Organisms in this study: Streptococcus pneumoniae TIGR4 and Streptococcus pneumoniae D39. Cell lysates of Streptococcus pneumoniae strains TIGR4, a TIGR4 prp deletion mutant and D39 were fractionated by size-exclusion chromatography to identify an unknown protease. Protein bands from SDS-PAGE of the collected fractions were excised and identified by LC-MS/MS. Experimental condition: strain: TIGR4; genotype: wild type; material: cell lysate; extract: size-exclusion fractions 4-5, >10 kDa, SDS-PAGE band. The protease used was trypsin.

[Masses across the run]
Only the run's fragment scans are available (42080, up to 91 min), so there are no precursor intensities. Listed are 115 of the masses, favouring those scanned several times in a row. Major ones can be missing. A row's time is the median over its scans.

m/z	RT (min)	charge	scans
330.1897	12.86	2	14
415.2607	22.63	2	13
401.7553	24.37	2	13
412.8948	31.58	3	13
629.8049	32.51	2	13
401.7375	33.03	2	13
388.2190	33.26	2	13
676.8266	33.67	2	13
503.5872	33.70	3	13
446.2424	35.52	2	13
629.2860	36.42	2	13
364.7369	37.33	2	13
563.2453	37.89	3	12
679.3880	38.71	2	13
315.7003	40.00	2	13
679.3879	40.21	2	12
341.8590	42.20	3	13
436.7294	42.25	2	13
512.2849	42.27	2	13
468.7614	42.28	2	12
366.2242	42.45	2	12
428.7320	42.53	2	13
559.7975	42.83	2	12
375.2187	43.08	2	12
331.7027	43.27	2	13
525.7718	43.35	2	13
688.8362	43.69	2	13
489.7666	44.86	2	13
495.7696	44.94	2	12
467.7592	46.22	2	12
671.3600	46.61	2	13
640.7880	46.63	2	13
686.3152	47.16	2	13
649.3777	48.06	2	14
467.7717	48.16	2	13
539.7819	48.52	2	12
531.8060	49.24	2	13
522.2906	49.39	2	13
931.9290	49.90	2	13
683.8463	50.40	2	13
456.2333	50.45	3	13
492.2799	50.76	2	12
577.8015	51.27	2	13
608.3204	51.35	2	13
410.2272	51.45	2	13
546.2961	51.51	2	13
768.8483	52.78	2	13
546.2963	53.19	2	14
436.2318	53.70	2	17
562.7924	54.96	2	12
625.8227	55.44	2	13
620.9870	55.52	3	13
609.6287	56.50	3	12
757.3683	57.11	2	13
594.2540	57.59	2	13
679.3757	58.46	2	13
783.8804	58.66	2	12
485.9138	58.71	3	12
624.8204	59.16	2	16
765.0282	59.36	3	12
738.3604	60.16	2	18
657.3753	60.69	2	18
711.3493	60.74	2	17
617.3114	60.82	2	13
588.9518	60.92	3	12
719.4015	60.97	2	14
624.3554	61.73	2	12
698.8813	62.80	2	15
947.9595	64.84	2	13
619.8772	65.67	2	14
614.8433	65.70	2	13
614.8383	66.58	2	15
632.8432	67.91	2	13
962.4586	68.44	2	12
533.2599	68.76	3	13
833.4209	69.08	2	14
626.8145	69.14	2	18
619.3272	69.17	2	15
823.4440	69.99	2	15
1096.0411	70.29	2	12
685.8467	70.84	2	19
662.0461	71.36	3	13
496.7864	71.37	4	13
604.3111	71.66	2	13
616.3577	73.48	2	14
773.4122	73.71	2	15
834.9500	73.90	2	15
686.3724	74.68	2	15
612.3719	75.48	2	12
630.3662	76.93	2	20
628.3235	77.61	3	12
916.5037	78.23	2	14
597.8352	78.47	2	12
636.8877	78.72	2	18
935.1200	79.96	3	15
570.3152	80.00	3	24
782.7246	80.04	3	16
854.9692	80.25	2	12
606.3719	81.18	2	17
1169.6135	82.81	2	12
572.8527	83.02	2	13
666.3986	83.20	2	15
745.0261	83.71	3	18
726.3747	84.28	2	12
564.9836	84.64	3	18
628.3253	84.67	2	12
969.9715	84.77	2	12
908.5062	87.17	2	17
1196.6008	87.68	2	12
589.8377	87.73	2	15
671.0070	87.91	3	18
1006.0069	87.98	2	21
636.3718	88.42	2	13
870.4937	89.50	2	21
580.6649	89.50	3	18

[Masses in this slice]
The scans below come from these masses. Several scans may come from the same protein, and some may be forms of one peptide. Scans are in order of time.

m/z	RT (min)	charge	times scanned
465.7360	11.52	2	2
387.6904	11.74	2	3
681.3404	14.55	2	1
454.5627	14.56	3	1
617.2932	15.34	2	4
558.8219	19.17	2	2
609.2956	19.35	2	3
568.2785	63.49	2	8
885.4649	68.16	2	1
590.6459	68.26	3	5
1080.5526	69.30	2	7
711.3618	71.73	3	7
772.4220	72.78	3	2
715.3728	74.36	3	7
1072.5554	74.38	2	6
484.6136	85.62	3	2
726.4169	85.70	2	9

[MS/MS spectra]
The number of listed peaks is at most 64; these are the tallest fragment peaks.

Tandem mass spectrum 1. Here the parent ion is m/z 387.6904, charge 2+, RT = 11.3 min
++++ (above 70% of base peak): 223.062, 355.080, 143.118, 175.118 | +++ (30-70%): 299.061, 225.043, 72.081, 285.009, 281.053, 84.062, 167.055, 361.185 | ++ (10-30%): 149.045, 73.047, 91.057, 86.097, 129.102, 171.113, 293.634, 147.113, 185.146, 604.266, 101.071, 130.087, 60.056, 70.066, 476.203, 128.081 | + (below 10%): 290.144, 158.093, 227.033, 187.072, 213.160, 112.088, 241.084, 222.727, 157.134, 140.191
Best hit: AVQDADR (confidence 99%)
Source protein: Glutamine--fructose-6-phosphate aminotransferase [isomerizing] (glmS, Q97SQ9)
Ions assigned:
ion	m/z
a2	143.12
y1	175.12
immonium V	72.08
y3	361.19
b2	171.11
y5-H2O(2+)	293.63
y5	604.27
immonium Q	101.07
y4	476.20
y2	290.14
y1-NH3	158.09
immonium R-NH3	112.09

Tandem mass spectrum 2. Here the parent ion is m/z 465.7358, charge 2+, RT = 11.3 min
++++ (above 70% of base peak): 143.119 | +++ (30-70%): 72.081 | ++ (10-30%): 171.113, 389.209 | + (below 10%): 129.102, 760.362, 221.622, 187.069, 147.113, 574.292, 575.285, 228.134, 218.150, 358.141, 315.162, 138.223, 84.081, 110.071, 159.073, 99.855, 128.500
Best hit: AVGEANGNAK (confidence 99%)
Source protein: Glutamine--fructose-6-phosphate aminotransferase [isomerizing] (glmS, Q97SQ9)
Ions assigned:
ion	m/z
a2	143.12
immonium V	72.08
b2	171.11
y4	389.21
y1-H2O	129.10
y8	760.36
y1	147.11
y6	574.29
b3	228.13
y2	218.15
y3-NH3	315.16
immonium K-NH3	84.08

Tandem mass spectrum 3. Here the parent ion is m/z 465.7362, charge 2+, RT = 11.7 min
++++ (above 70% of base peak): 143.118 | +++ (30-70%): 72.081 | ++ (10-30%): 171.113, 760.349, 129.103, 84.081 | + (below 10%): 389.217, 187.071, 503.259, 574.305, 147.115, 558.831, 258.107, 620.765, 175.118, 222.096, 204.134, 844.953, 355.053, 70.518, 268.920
The same precursor as scan 2 and at about the same time. The peaks in common include scan 2's b2, y1, y4, y6 and y8.
Best hit: AVGEANGNAK (confidence 99%)
Source protein: Glutamine--fructose-6-phosphate aminotransferase [isomerizing] (glmS, Q97SQ9)
Ions assigned:
ion	m/z
a2	143.12
immonium V	72.08
b2	171.11
y8	760.35
y1-H2O	129.10
immonium K-NH3	84.08
y4	389.22
internal-GE	187.07
y5	503.26
y6	574.31
y1	147.12

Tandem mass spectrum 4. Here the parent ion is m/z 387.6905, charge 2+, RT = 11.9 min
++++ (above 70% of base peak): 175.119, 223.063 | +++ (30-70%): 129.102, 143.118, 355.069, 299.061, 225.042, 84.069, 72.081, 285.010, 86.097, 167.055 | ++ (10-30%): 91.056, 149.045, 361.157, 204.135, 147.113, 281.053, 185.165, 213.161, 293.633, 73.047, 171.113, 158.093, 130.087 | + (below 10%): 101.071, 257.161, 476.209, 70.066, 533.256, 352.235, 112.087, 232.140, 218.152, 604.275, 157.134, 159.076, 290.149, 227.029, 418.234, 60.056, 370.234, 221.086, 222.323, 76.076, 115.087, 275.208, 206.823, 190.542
Same precursor as scan 1. Shared peaks include that scan's b2, y1, y2, y4 and y5.
Best hit: AVQDADR (confidence 90%)
Source protein: Glutamine--fructose-6-phosphate aminotransferase [isomerizing] (glmS, Q97SQ9)
Ions assigned:
ion	m/z
y1	175.12
a2	143.12
immonium V	72.08
y5-H2O(2+)	293.63
b2	171.11
y1-NH3	158.09
immonium Q	101.07
y4	476.21
immonium R-NH3	112.09
y5	604.28
y2	290.15

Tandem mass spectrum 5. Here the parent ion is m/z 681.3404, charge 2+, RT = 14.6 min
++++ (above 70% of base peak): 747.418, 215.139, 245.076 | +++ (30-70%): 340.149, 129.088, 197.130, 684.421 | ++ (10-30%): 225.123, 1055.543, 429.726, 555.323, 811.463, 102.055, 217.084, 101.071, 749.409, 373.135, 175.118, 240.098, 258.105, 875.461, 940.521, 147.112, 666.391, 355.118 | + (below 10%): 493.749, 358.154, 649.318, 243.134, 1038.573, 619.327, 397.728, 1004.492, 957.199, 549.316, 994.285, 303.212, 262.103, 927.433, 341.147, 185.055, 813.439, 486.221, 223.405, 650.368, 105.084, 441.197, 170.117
Best hit: EIDEQPTVM[+15.9949]RK (confidence 99%)
Source protein: Glutamine--fructose-6-phosphate aminotransferase [isomerizing] (glmS, Q97SQ9)
Ions assigned:
ion	m/z
y6	747.42
a2	215.14
internal-DE	245.08
b3-H2O	340.15
b2-H2O	225.12
y9-CH4SO	1055.54
y7-NH3(2+)	429.73
a1	102.06
immonium Q	101.07
internal-DEQ	373.14
internal-EQ-H2O	240.10
internal-EQ	258.11
y7	875.46
y8-CH4SO	940.52
y1	147.11
y8-H2O(2+)	493.75
b2	243.13
y4	549.32
y2	303.21
internal-IDEQ	486.22
y5	650.37

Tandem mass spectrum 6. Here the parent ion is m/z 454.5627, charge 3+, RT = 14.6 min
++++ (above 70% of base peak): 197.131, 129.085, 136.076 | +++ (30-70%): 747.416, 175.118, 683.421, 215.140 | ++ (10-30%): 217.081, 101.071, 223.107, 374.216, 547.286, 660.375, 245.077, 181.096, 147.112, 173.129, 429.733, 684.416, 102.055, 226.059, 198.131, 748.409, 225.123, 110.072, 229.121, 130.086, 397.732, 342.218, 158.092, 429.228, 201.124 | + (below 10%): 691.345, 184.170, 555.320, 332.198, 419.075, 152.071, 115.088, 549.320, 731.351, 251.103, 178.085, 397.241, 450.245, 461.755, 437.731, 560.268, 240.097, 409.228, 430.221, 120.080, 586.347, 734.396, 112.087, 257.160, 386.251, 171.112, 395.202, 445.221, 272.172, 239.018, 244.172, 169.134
The same neutral mass as scan 5, in a different charge state and at about the same time. Shared peaks include that scan's y1, y4 and y6.
Best hit: EIDEQPTVM[+15.9949]RK (confidence 99%)
Source protein: Glutamine--fructose-6-phosphate aminotransferase [isomerizing] (glmS, Q97SQ9)
Ions assigned:
ion	m/z
y6	747.42
y6-CH4SO	683.42
a2	215.14
immonium Q	101.07
y6(2+)	374.22
y1	147.11
y7-NH3(2+)	429.73
a1	102.06
b2-H2O	225.12
y1-NH3	130.09
y7-H2O(2+)	429.23
y4	549.32
y3	450.25
y9(2+)	560.27
immonium R-NH3	112.09
y3-CH4SO	386.25

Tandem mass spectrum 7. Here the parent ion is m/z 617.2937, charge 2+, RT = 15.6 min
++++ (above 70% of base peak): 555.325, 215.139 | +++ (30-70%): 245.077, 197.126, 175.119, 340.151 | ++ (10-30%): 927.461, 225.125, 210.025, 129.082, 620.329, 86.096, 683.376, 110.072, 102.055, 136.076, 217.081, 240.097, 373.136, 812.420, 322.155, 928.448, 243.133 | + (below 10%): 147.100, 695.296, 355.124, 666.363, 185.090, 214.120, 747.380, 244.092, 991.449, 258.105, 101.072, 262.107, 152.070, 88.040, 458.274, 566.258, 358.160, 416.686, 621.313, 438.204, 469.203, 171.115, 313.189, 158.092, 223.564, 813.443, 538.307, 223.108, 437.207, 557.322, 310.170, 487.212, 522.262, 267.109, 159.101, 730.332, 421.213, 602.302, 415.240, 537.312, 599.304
Against scan 5, this peptide measures about 128.09 Da lighter. Shared peaks include that scan's b2. Shifted by that mass: scan 5's y2 to 175.12 (y1 here), y5 to 522.26 (y4 here), y7 to 747.38 (y6 here).
Best hit: EIDEQPTVM[+15.9949]R (confidence 99%)
Source protein: Glutamine--fructose-6-phosphate aminotransferase [isomerizing] (glmS, Q97SQ9)
Ions assigned:
ion	m/z
y5-CH4SO	555.33
a2	215.14
y1	175.12
b3-H2O	340.15
b2-H2O	225.13
immonium L/I	86.10
a1	102.06
internal-DEQ	373.14
y7-CH4SO	812.42
y2	322.16
b2	243.13
b6-NH3	695.30
internal-DEQ-H2O	355.12
y6	747.38
y8	991.45
immonium Q	101.07
immonium D	88.04
y4-CH4SO	458.27
b3	358.16
y1-NH3	158.09
y5(2+)	310.17
b4	487.21
y4	522.26
y5-NH3	602.30

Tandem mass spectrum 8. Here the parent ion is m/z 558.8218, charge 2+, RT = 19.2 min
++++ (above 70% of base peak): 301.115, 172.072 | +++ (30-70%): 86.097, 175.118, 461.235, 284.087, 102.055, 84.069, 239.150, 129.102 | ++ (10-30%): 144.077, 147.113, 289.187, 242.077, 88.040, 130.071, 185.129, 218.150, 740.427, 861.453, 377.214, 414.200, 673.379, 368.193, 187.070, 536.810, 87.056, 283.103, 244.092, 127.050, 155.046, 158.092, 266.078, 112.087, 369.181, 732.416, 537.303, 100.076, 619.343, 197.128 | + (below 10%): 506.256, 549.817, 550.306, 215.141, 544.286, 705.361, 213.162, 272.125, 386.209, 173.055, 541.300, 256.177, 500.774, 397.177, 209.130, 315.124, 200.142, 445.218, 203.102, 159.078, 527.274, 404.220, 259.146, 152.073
Best hit: VRELLETTR (confidence 99%)
Source protein: Glutamine--fructose-6-phosphate aminotransferase [isomerizing] (glmS, Q97SQ9)
Ions assigned:
ion	m/z
immonium L/I	86.10
y1	175.12
immonium E	102.06
b2-NH3	239.15
b6	740.43
y7	861.45
y3	377.21
b3-NH3	368.19
y1-NH3	158.09
immonium R-NH3	112.09
y6	732.42
y5	619.34
y4	506.26
parent-H2O(2+)	549.82
parent-NH3(2+)	550.31
b2	256.18
y8-NH3(2+)	500.77

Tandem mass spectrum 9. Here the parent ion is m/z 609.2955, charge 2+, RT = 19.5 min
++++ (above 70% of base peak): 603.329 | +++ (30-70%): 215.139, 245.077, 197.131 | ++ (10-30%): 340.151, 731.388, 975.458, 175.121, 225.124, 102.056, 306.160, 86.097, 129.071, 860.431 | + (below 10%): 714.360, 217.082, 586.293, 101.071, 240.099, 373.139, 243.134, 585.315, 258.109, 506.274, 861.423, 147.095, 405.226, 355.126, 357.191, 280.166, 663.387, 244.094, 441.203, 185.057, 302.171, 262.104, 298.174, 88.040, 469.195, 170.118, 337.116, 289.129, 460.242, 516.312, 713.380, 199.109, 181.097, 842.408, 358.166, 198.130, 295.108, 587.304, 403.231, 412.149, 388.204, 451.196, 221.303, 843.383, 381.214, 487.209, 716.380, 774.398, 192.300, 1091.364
Relative to scan 7, this peptide measures about 16.00 Da lighter. The peaks in common include that scan's b2, b3, b4 and y1. Moved by the same mass, divided by the ion's charge: that scan's y2 to 306.16, y4 to 506.27, y5(2+) to 302.17, y6 to 731.39, y8 to 975.46.
Best hit: EIDEQPTVMR (confidence 99%)
Source protein: Glutamine--fructose-6-phosphate aminotransferase [isomerizing] (glmS, Q97SQ9)
Ions assigned:
ion	m/z
y5	603.33
a2	215.14
internal-DE	245.08
b3-H2O	340.15
y6	731.39
y8	975.46
y1	175.12
b2-H2O	225.12
a1	102.06
y2	306.16
immonium L/I	86.10
y7	860.43
y6-NH3	714.36
internal-DE-CO	217.08
y5-NH3	586.29
immonium Q	101.07
internal-EQ-H2O	240.10
internal-DEQ	373.14
b2	243.13
y5-H2O	585.32
internal-EQ	258.11
y4	506.27
y3	405.23
internal-DEQ-H2O	355.13
y6-H2O(2+)	357.19
internal-PTV-H2O	280.17
y5(2+)	302.17
internal-PTV	298.17
immonium D	88.04
b4-H2O	469.20
y2-NH3	289.13
y6-H2O	713.38
internal-PT	199.11
internal-PT-H2O	181.10
y7-H2O	842.41
b3	358.17
y3-NH3	388.20
b4	487.21

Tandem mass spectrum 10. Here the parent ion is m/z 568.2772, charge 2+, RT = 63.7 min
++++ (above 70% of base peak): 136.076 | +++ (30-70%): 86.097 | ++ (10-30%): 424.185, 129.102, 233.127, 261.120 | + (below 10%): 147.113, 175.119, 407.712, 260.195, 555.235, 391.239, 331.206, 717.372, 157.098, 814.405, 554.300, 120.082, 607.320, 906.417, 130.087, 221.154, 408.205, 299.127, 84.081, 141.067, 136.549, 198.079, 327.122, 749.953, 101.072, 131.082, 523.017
Best hit: GTYPYYMLK (confidence 99%)
Source protein: Glutamine--fructose-6-phosphate aminotransferase [isomerizing] (glmS, Q97SQ9)
Ions assigned:
ion	m/z
immonium Y	136.08
immonium L/I	86.10
internal-YPY	424.19
y1-H2O	129.10
y1	147.11
y6(2+)	407.71
y2	260.20
y3	391.24
y5	717.37
y6	814.41
y4	554.30
y1-NH3	130.09
immonium K-NH3	84.08
b2-H2O	141.07
a2	131.08

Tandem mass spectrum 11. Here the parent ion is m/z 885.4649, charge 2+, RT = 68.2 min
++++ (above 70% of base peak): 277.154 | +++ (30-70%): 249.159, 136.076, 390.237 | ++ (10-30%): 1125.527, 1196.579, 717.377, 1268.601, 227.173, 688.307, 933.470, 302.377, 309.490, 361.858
Best hit: IYILAAGTSYHAGFASK (confidence 90%)
Source protein: Glutamine--fructose-6-phosphate aminotransferase [isomerizing] (glmS, Q97SQ9)
Ions assigned:
ion	m/z
b2	277.15
a2	249.16
immonium Y	136.08
b3	390.24
y11	1125.53
y12	1196.58
y7	717.38
internal-IL	227.17

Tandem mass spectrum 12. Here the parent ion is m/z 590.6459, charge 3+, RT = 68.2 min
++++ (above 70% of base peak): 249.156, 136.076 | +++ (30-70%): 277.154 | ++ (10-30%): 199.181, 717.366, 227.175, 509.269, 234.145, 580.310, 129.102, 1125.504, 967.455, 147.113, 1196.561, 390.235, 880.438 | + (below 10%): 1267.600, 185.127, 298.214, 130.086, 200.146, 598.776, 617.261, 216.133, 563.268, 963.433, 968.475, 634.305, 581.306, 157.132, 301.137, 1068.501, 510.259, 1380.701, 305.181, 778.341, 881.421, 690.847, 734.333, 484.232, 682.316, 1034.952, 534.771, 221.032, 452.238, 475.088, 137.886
The same neutral mass as scan 11, at another charge and at about the same time. The peaks in common include scan 11's b2, b3, y7 and y12.
Best hit: IYILAAGTSYHAGFASK (confidence 99%)
Source protein: Glutamine--fructose-6-phosphate aminotransferase [isomerizing] (glmS, Q97SQ9)
Ions assigned:
ion	m/z
a2	249.16
immonium Y	136.08
b2	277.15
internal-IL-CO	199.18
y7	717.37
internal-IL	227.18
y5	509.27
y2	234.15
y6	580.31
y1-H2O	129.10
y9	967.46
y1	147.11
y12	1196.56
b3	390.24
y8	880.44
y13	1267.60
internal-LA	185.13
y1-NH3	130.09
y2-H2O	216.13
y11(2+)	563.27
y13(2+)	634.31
internal-LA-CO	157.13
y10	1068.50
y14	1380.70
y3	305.18
y14(2+)	690.85
y9(2+)	484.23

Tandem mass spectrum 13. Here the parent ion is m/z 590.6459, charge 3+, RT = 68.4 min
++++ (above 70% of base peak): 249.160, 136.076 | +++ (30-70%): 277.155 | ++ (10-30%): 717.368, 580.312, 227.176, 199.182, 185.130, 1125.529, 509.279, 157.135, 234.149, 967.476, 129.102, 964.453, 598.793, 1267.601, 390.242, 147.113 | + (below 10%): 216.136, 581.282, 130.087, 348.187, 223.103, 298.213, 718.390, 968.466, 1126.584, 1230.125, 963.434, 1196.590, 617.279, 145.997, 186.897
Same precursor as scan 12 and at about the same time. The peaks in common include scan 12's b3, y1, y2, y5, y6, y7, y9 and y13.
Best hit: IYILAAGTSYHAGFASK (confidence 99%)
Source protein: Glutamine--fructose-6-phosphate aminotransferase [isomerizing] (glmS, Q97SQ9)
Ions assigned:
ion	m/z
a2	249.16
immonium Y	136.08
b2	277.16
y7	717.37
y6	580.31
internal-IL	227.18
internal-IL-CO	199.18
internal-LA	185.13
y11	1125.53
y5	509.28
internal-LA-CO	157.14
y2	234.15
y9	967.48
y1-H2O	129.10
y12(2+)	598.79
y13	1267.60
b3	390.24
y1	147.11
y2-H2O	216.14
y1-NH3	130.09
internal-ILA	298.21
y12	1196.59

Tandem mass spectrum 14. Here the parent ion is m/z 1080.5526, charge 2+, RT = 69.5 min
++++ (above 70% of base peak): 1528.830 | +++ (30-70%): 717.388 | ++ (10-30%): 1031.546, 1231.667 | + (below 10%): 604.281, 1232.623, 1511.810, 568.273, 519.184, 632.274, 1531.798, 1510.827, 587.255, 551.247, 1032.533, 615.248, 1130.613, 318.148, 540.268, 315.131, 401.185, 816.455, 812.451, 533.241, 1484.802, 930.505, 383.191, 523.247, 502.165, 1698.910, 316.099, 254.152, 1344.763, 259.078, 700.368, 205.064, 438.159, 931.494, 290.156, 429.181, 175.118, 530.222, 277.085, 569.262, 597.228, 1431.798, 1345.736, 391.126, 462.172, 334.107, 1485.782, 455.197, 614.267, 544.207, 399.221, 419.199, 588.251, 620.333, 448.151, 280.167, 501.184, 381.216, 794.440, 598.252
Best hit: ANEM[+15.9949]GIPSLTVTNVPGSTLSR (confidence 99%)
Source protein: Glutamine--fructose-6-phosphate aminotransferase [isomerizing] (glmS, Q97SQ9)
Ions assigned:
ion	m/z
y15	1528.83
y7	717.39
y10	1031.55
y12	1231.67
y15-NH3	1511.81
b6-CH4SO	568.27
b5	519.18
b6	632.27
y15-H2O	1510.83
b6-NH3	615.25
y11	1130.61
internal-M[+15.9949]GI	318.15
b3	315.13
y8	816.46
y16-H2O(2+)	812.45
y9	930.51
b5-NH3	502.17
y17	1698.91
y13	1344.76
y7-NH3	700.37
internal-M[+15.9949]G	205.06
y1	175.12
internal-EM[+15.9949]	277.09
y14	1431.80
internal-NEM[+15.9949]	391.13
b4	462.17
internal-EM[+15.9949]G	334.11
b6-H2O	614.27
internal-PSLT	399.22
y6	620.33
internal-NEM[+15.9949]G	448.15
b5-H2O	501.18

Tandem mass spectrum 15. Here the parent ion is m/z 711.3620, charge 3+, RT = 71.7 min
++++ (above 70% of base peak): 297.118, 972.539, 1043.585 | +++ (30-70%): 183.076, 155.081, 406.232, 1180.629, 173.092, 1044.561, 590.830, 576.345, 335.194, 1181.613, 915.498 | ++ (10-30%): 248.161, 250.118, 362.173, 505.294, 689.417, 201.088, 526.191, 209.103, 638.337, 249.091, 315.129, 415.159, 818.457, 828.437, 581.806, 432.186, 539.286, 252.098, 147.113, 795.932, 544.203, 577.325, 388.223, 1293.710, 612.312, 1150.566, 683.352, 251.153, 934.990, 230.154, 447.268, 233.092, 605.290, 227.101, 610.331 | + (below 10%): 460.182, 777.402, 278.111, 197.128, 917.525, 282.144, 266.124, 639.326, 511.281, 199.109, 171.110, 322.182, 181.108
Best hit: EANYTM[+15.9949]LLHAGPEIAVASTK (confidence 50%); or EANYTM[+15.9949]ILHAGPEIAVASTK (confidence 50%)
I/L variants: identical fragment masses.
Source protein: Glutamine--fructose-6-phosphate aminotransferase [isomerizing] (glmS, Q97SQ9)
Ions assigned for the leading candidate:
ion	m/z
b3-H2O	297.12
y10	972.54
y11	1043.59
b2-H2O	183.08
internal-GP	155.08
y4	406.23
y12	1180.63
a2	173.09
y12(2+)	590.83
y6	576.35
y3	335.19
y9	915.50
y2	248.16
internal-TM[+15.9949]L	362.17
y5	505.29
y7	689.42
b2	201.09
internal-HA	209.10
internal-TM[+15.9949]	249.09
b3	315.13
y8	818.46
y12-H2O(2+)	581.81
y1	147.11
y4-H2O	388.22
y13	1293.71
y2-H2O	230.15
internal-PE	227.10
b4-H2O	460.18
internal-HAG	266.12
internal-PE-CO	199.11
internal-HA-CO	181.11

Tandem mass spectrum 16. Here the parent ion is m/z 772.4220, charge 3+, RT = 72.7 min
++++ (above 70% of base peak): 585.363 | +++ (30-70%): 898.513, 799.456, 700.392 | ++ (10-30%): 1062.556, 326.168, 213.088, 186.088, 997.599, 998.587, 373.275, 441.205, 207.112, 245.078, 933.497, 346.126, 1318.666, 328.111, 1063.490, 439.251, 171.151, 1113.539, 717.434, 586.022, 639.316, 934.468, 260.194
Best hit: KLIQAYTDEAGQVVVDPDIIK (confidence 99%)
Source protein: Glutamine--fructose-6-phosphate aminotransferase [isomerizing] (glmS, Q97SQ9)
Ions assigned:
ion	m/z
y5	585.36
y8	898.51
y7	799.46
y6	700.39
b9	1062.56
internal-DP	213.09
internal-GQ	186.09
y9	997.60
y3	373.28
internal-DE	245.08
b8	933.50
internal-TDE	346.13
b12	1318.67
b6	717.43
y2	260.19

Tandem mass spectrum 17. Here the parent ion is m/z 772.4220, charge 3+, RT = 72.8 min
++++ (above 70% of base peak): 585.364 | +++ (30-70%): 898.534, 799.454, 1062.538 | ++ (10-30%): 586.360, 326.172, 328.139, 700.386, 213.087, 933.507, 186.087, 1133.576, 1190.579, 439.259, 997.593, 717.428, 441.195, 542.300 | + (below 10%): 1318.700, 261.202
Same precursor as scan 16 and at about the same time. Shared peaks include scan 16's b6, b8, b9, y5, y6, y7, y8 and y9.
Best hit: KLIQAYTDEAGQVVVDPDIIK (confidence 90%)
Source protein: Glutamine--fructose-6-phosphate aminotransferase [isomerizing] (glmS, Q97SQ9)
Ions assigned:
ion	m/z
y5	585.36
y8	898.53
y7	799.45
b9	1062.54
internal-PDI	326.17
y6	700.39
internal-DP	213.09
b8	933.51
internal-GQ	186.09
b10	1133.58
y9	997.59
b6	717.43
internal-DPDI	441.20

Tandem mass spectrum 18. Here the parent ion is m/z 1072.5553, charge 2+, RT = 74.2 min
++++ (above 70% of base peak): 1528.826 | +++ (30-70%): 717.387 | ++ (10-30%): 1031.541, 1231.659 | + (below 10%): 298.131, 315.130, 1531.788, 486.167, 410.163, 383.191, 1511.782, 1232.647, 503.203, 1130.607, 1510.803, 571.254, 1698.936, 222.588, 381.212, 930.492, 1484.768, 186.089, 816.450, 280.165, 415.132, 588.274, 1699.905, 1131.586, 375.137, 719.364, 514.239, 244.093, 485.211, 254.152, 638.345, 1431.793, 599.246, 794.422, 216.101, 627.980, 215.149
Compared with scan 14, the neutral mass is about 15.99 Da lighter. The peaks in common include scan 14's y8, y9, y10, y11, y12, y14, y15 and y17.
Best hit: ANEMGIPSLTVTNVPGSTLSR (confidence 99%)
Source protein: Glutamine--fructose-6-phosphate aminotransferase [isomerizing] (glmS, Q97SQ9)
Ions assigned:
ion	m/z
y15	1528.83
y7	717.39
y10	1031.54
y12	1231.66
b3	315.13
b5-NH3	486.17
y15-NH3	1511.78
y11	1130.61
y15-H2O	1510.80
y17	1698.94
y9	930.49
b2	186.09
y8	816.45
internal-NE	244.09
y14	1431.79
b6-NH3	599.25

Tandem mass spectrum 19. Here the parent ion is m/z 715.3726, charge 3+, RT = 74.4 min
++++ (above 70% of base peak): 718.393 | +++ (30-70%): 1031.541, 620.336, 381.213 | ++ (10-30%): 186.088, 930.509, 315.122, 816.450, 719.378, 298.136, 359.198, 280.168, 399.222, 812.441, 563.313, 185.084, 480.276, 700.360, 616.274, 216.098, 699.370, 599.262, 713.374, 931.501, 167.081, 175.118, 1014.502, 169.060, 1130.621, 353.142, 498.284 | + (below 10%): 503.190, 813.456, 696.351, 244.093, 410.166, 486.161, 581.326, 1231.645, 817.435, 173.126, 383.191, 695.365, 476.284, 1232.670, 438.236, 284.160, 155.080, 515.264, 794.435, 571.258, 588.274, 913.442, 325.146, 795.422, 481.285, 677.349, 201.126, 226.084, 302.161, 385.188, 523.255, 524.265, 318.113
Same neutral mass as scan 18, in a different charge state and at about the same time. Shared peaks include that scan's b2, y8, y9, y10, y11 and y12.
Best hit: ANEMGIPSLTVTNVPGSTLSR (confidence 99%)
Source protein: Glutamine--fructose-6-phosphate aminotransferase [isomerizing] (glmS, Q97SQ9)
Ions assigned:
ion	m/z
y10	1031.54
y6	620.34
b2	186.09
y9	930.51
y8	816.45
y7(2+)	359.20
internal-PSLT	399.22
y16-H2O(2+)	812.44
y5	563.31
y7-NH3	700.36
b6	616.27
y7-H2O	699.37
y1	175.12
b10	1014.50
b2-NH3	169.06
y11	1130.62
b5	503.19
b5-NH3	486.16
y12	1231.65
y4	476.28
b9	913.44
y6-NH3(2+)	302.16
internal-EMG	318.11

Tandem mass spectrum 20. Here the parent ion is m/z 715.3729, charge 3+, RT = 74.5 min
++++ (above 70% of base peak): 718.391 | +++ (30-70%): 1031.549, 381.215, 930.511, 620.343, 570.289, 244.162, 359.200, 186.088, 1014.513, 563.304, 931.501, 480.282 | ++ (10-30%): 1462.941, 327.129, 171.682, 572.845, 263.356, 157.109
The same neutral mass as scan 18, at another charge and at about the same time. The peaks in common include that scan's b2, y9 and y10.
Best hit: ANEMGIPSLTVTNVPGSTLSR (confidence 90%)
Source protein: Glutamine--fructose-6-phosphate aminotransferase [isomerizing] (glmS, Q97SQ9)
Ions assigned:
ion	m/z
y10	1031.55
y9	930.51
y6	620.34
y7(2+)	359.20
b2	186.09
b10	1014.51
y5	563.30
y1-H2O	157.11

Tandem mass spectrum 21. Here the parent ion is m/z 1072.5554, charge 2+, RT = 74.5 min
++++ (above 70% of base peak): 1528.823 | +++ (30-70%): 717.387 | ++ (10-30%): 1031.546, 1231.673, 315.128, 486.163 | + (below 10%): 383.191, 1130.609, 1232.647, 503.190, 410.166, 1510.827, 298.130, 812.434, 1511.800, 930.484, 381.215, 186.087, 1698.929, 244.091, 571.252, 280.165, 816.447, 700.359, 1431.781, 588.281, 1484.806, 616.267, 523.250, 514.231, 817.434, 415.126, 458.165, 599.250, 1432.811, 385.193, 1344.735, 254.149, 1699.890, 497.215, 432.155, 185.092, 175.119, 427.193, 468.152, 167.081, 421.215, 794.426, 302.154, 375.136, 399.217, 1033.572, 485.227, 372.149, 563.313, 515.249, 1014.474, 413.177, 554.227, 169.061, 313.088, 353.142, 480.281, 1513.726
The same precursor as scan 18 and at about the same time. The peaks in common include that scan's y8, y9, y10, y11, y12, y14, y15 and y17.
Best hit: ANEMGIPSLTVTNVPGSTLSR (confidence 99%)
Source protein: Glutamine--fructose-6-phosphate aminotransferase [isomerizing] (glmS, Q97SQ9)
Ions assigned:
ion	m/z
y15	1528.82
y7	717.39
y10	1031.55
y12	1231.67
b3	315.13
b5-NH3	486.16
y11	1130.61
b5	503.19
y15-H2O	1510.83
y15-NH3	1511.80
y9	930.48
b2	186.09
y17	1698.93
internal-NE	244.09
y8	816.45
y7-NH3	700.36
y14	1431.78
a6	588.28
b6	616.27
b6-NH3	599.25
y13	1344.74
internal-VPG	254.15
internal-NEMG	432.16
internal-PS	185.09
y1	175.12
internal-PS-H2O	167.08
internal-MGI	302.15
y5	563.31
b10	1014.47
b2-NH3	169.06

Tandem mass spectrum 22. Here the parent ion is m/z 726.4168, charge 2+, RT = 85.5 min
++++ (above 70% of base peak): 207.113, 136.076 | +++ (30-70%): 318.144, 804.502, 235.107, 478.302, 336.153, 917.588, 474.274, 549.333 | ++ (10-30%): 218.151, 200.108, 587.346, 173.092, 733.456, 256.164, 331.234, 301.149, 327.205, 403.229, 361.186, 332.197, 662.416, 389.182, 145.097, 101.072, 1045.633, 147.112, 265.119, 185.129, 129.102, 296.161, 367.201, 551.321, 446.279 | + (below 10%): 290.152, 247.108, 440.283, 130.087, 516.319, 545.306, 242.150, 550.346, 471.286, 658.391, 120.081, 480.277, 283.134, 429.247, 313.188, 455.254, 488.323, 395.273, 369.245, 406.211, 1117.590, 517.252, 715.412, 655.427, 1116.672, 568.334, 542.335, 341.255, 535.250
Best hit: AYTAQIAALAFLAK (confidence 99%)
Source protein: Glutamine--fructose-6-phosphate aminotransferase [isomerizing] (glmS, Q97SQ9)
Ions assigned:
ion	m/z
a2	207.11
immonium Y	136.08
b3-H2O	318.14
y8	804.50
b2	235.11
y4	478.30
b3	336.15
y9	917.59
y5	549.33
y2	218.15
internal-TA	173.09
y7	733.46
internal-IAA	256.16
y3	331.23
internal-TAQ	301.15
internal-ALAF	403.23
internal-LAF	332.20
y6	662.42
b4-H2O	389.18
internal-TA-CO	145.10
immonium Q	101.07
y10	1045.63
y1	147.11
internal-YT	265.12
internal-IA	185.13
y1-H2O	129.10
internal-YT-H2O	247.11
y1-NH3	130.09
internal-QI	242.15
immonium F	120.08
internal-AQI	313.19
y11	1116.67
b5	535.25

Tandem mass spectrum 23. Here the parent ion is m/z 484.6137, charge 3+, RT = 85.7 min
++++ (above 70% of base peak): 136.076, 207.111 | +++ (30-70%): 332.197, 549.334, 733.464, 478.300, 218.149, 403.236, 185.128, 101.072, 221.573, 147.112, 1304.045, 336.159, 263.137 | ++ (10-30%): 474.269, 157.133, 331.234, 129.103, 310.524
Same neutral mass as scan 22, at another charge and at about the same time. Recurring here: scan 22's b3, y1, y2, y3, y4, y5 and y7.
Best hit: AYTAQIAALAFLAK (confidence 99%)
Source protein: Glutamine--fructose-6-phosphate aminotransferase [isomerizing] (glmS, Q97SQ9)
Ions assigned:
ion	m/z
immonium Y	136.08
a2	207.11
internal-LAF	332.20
y5	549.33
y7	733.46
y4	478.30
y2	218.15
internal-ALAF	403.24
internal-IA	185.13
immonium Q	101.07
y1	147.11
b3	336.16
internal-IA-CO	157.13
y3	331.23
y1-H2O	129.10

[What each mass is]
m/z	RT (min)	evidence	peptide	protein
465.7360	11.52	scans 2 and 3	AVGEANGNAK	glmS
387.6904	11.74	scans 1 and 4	AVQDADR	glmS
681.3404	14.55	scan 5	EIDEQPTVM[+15.9949]RK	glmS
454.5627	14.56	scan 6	EIDEQPTVM[+15.9949]RK	glmS
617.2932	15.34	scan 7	EIDEQPTVM[+15.9949]R	glmS
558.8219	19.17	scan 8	VRELLETTR	glmS
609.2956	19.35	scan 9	EIDEQPTVMR	glmS
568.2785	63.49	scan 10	GTYPYYMLK	glmS
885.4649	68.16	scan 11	IYILAAGTSYHAGFASK	glmS
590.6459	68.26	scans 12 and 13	IYILAAGTSYHAGFASK	glmS
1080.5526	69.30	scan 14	ANEM[+15.9949]GIPSLTVTNVPGSTLSR	glmS
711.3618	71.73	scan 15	EANYTM[+15.9949]LLHAGPEIAVASTK (I or L uncertain)	glmS
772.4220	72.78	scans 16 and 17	KLIQAYTDEAGQVVVDPDIIK	glmS
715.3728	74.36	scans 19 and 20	ANEMGIPSLTVTNVPGSTLSR	glmS
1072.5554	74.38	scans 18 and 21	ANEMGIPSLTVTNVPGSTLSR	glmS
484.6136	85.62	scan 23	AYTAQIAALAFLAK	glmS
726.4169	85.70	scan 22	AYTAQIAALAFLAK	glmS

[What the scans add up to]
- Scans 1, 2, 3, 4, 5, 6, 7, 8, 9, 10, 11, 12, 13, 14, 15, 16, 17, 18, 19, 20, 21, 22 and 23: 11 peptides of Glutamine--fructose-6-phosphate aminotransferase [isomerizing] (glmS, Q97SQ9). These scans cover residues 246-309, 360-424 and 455-463 of its 602 residues.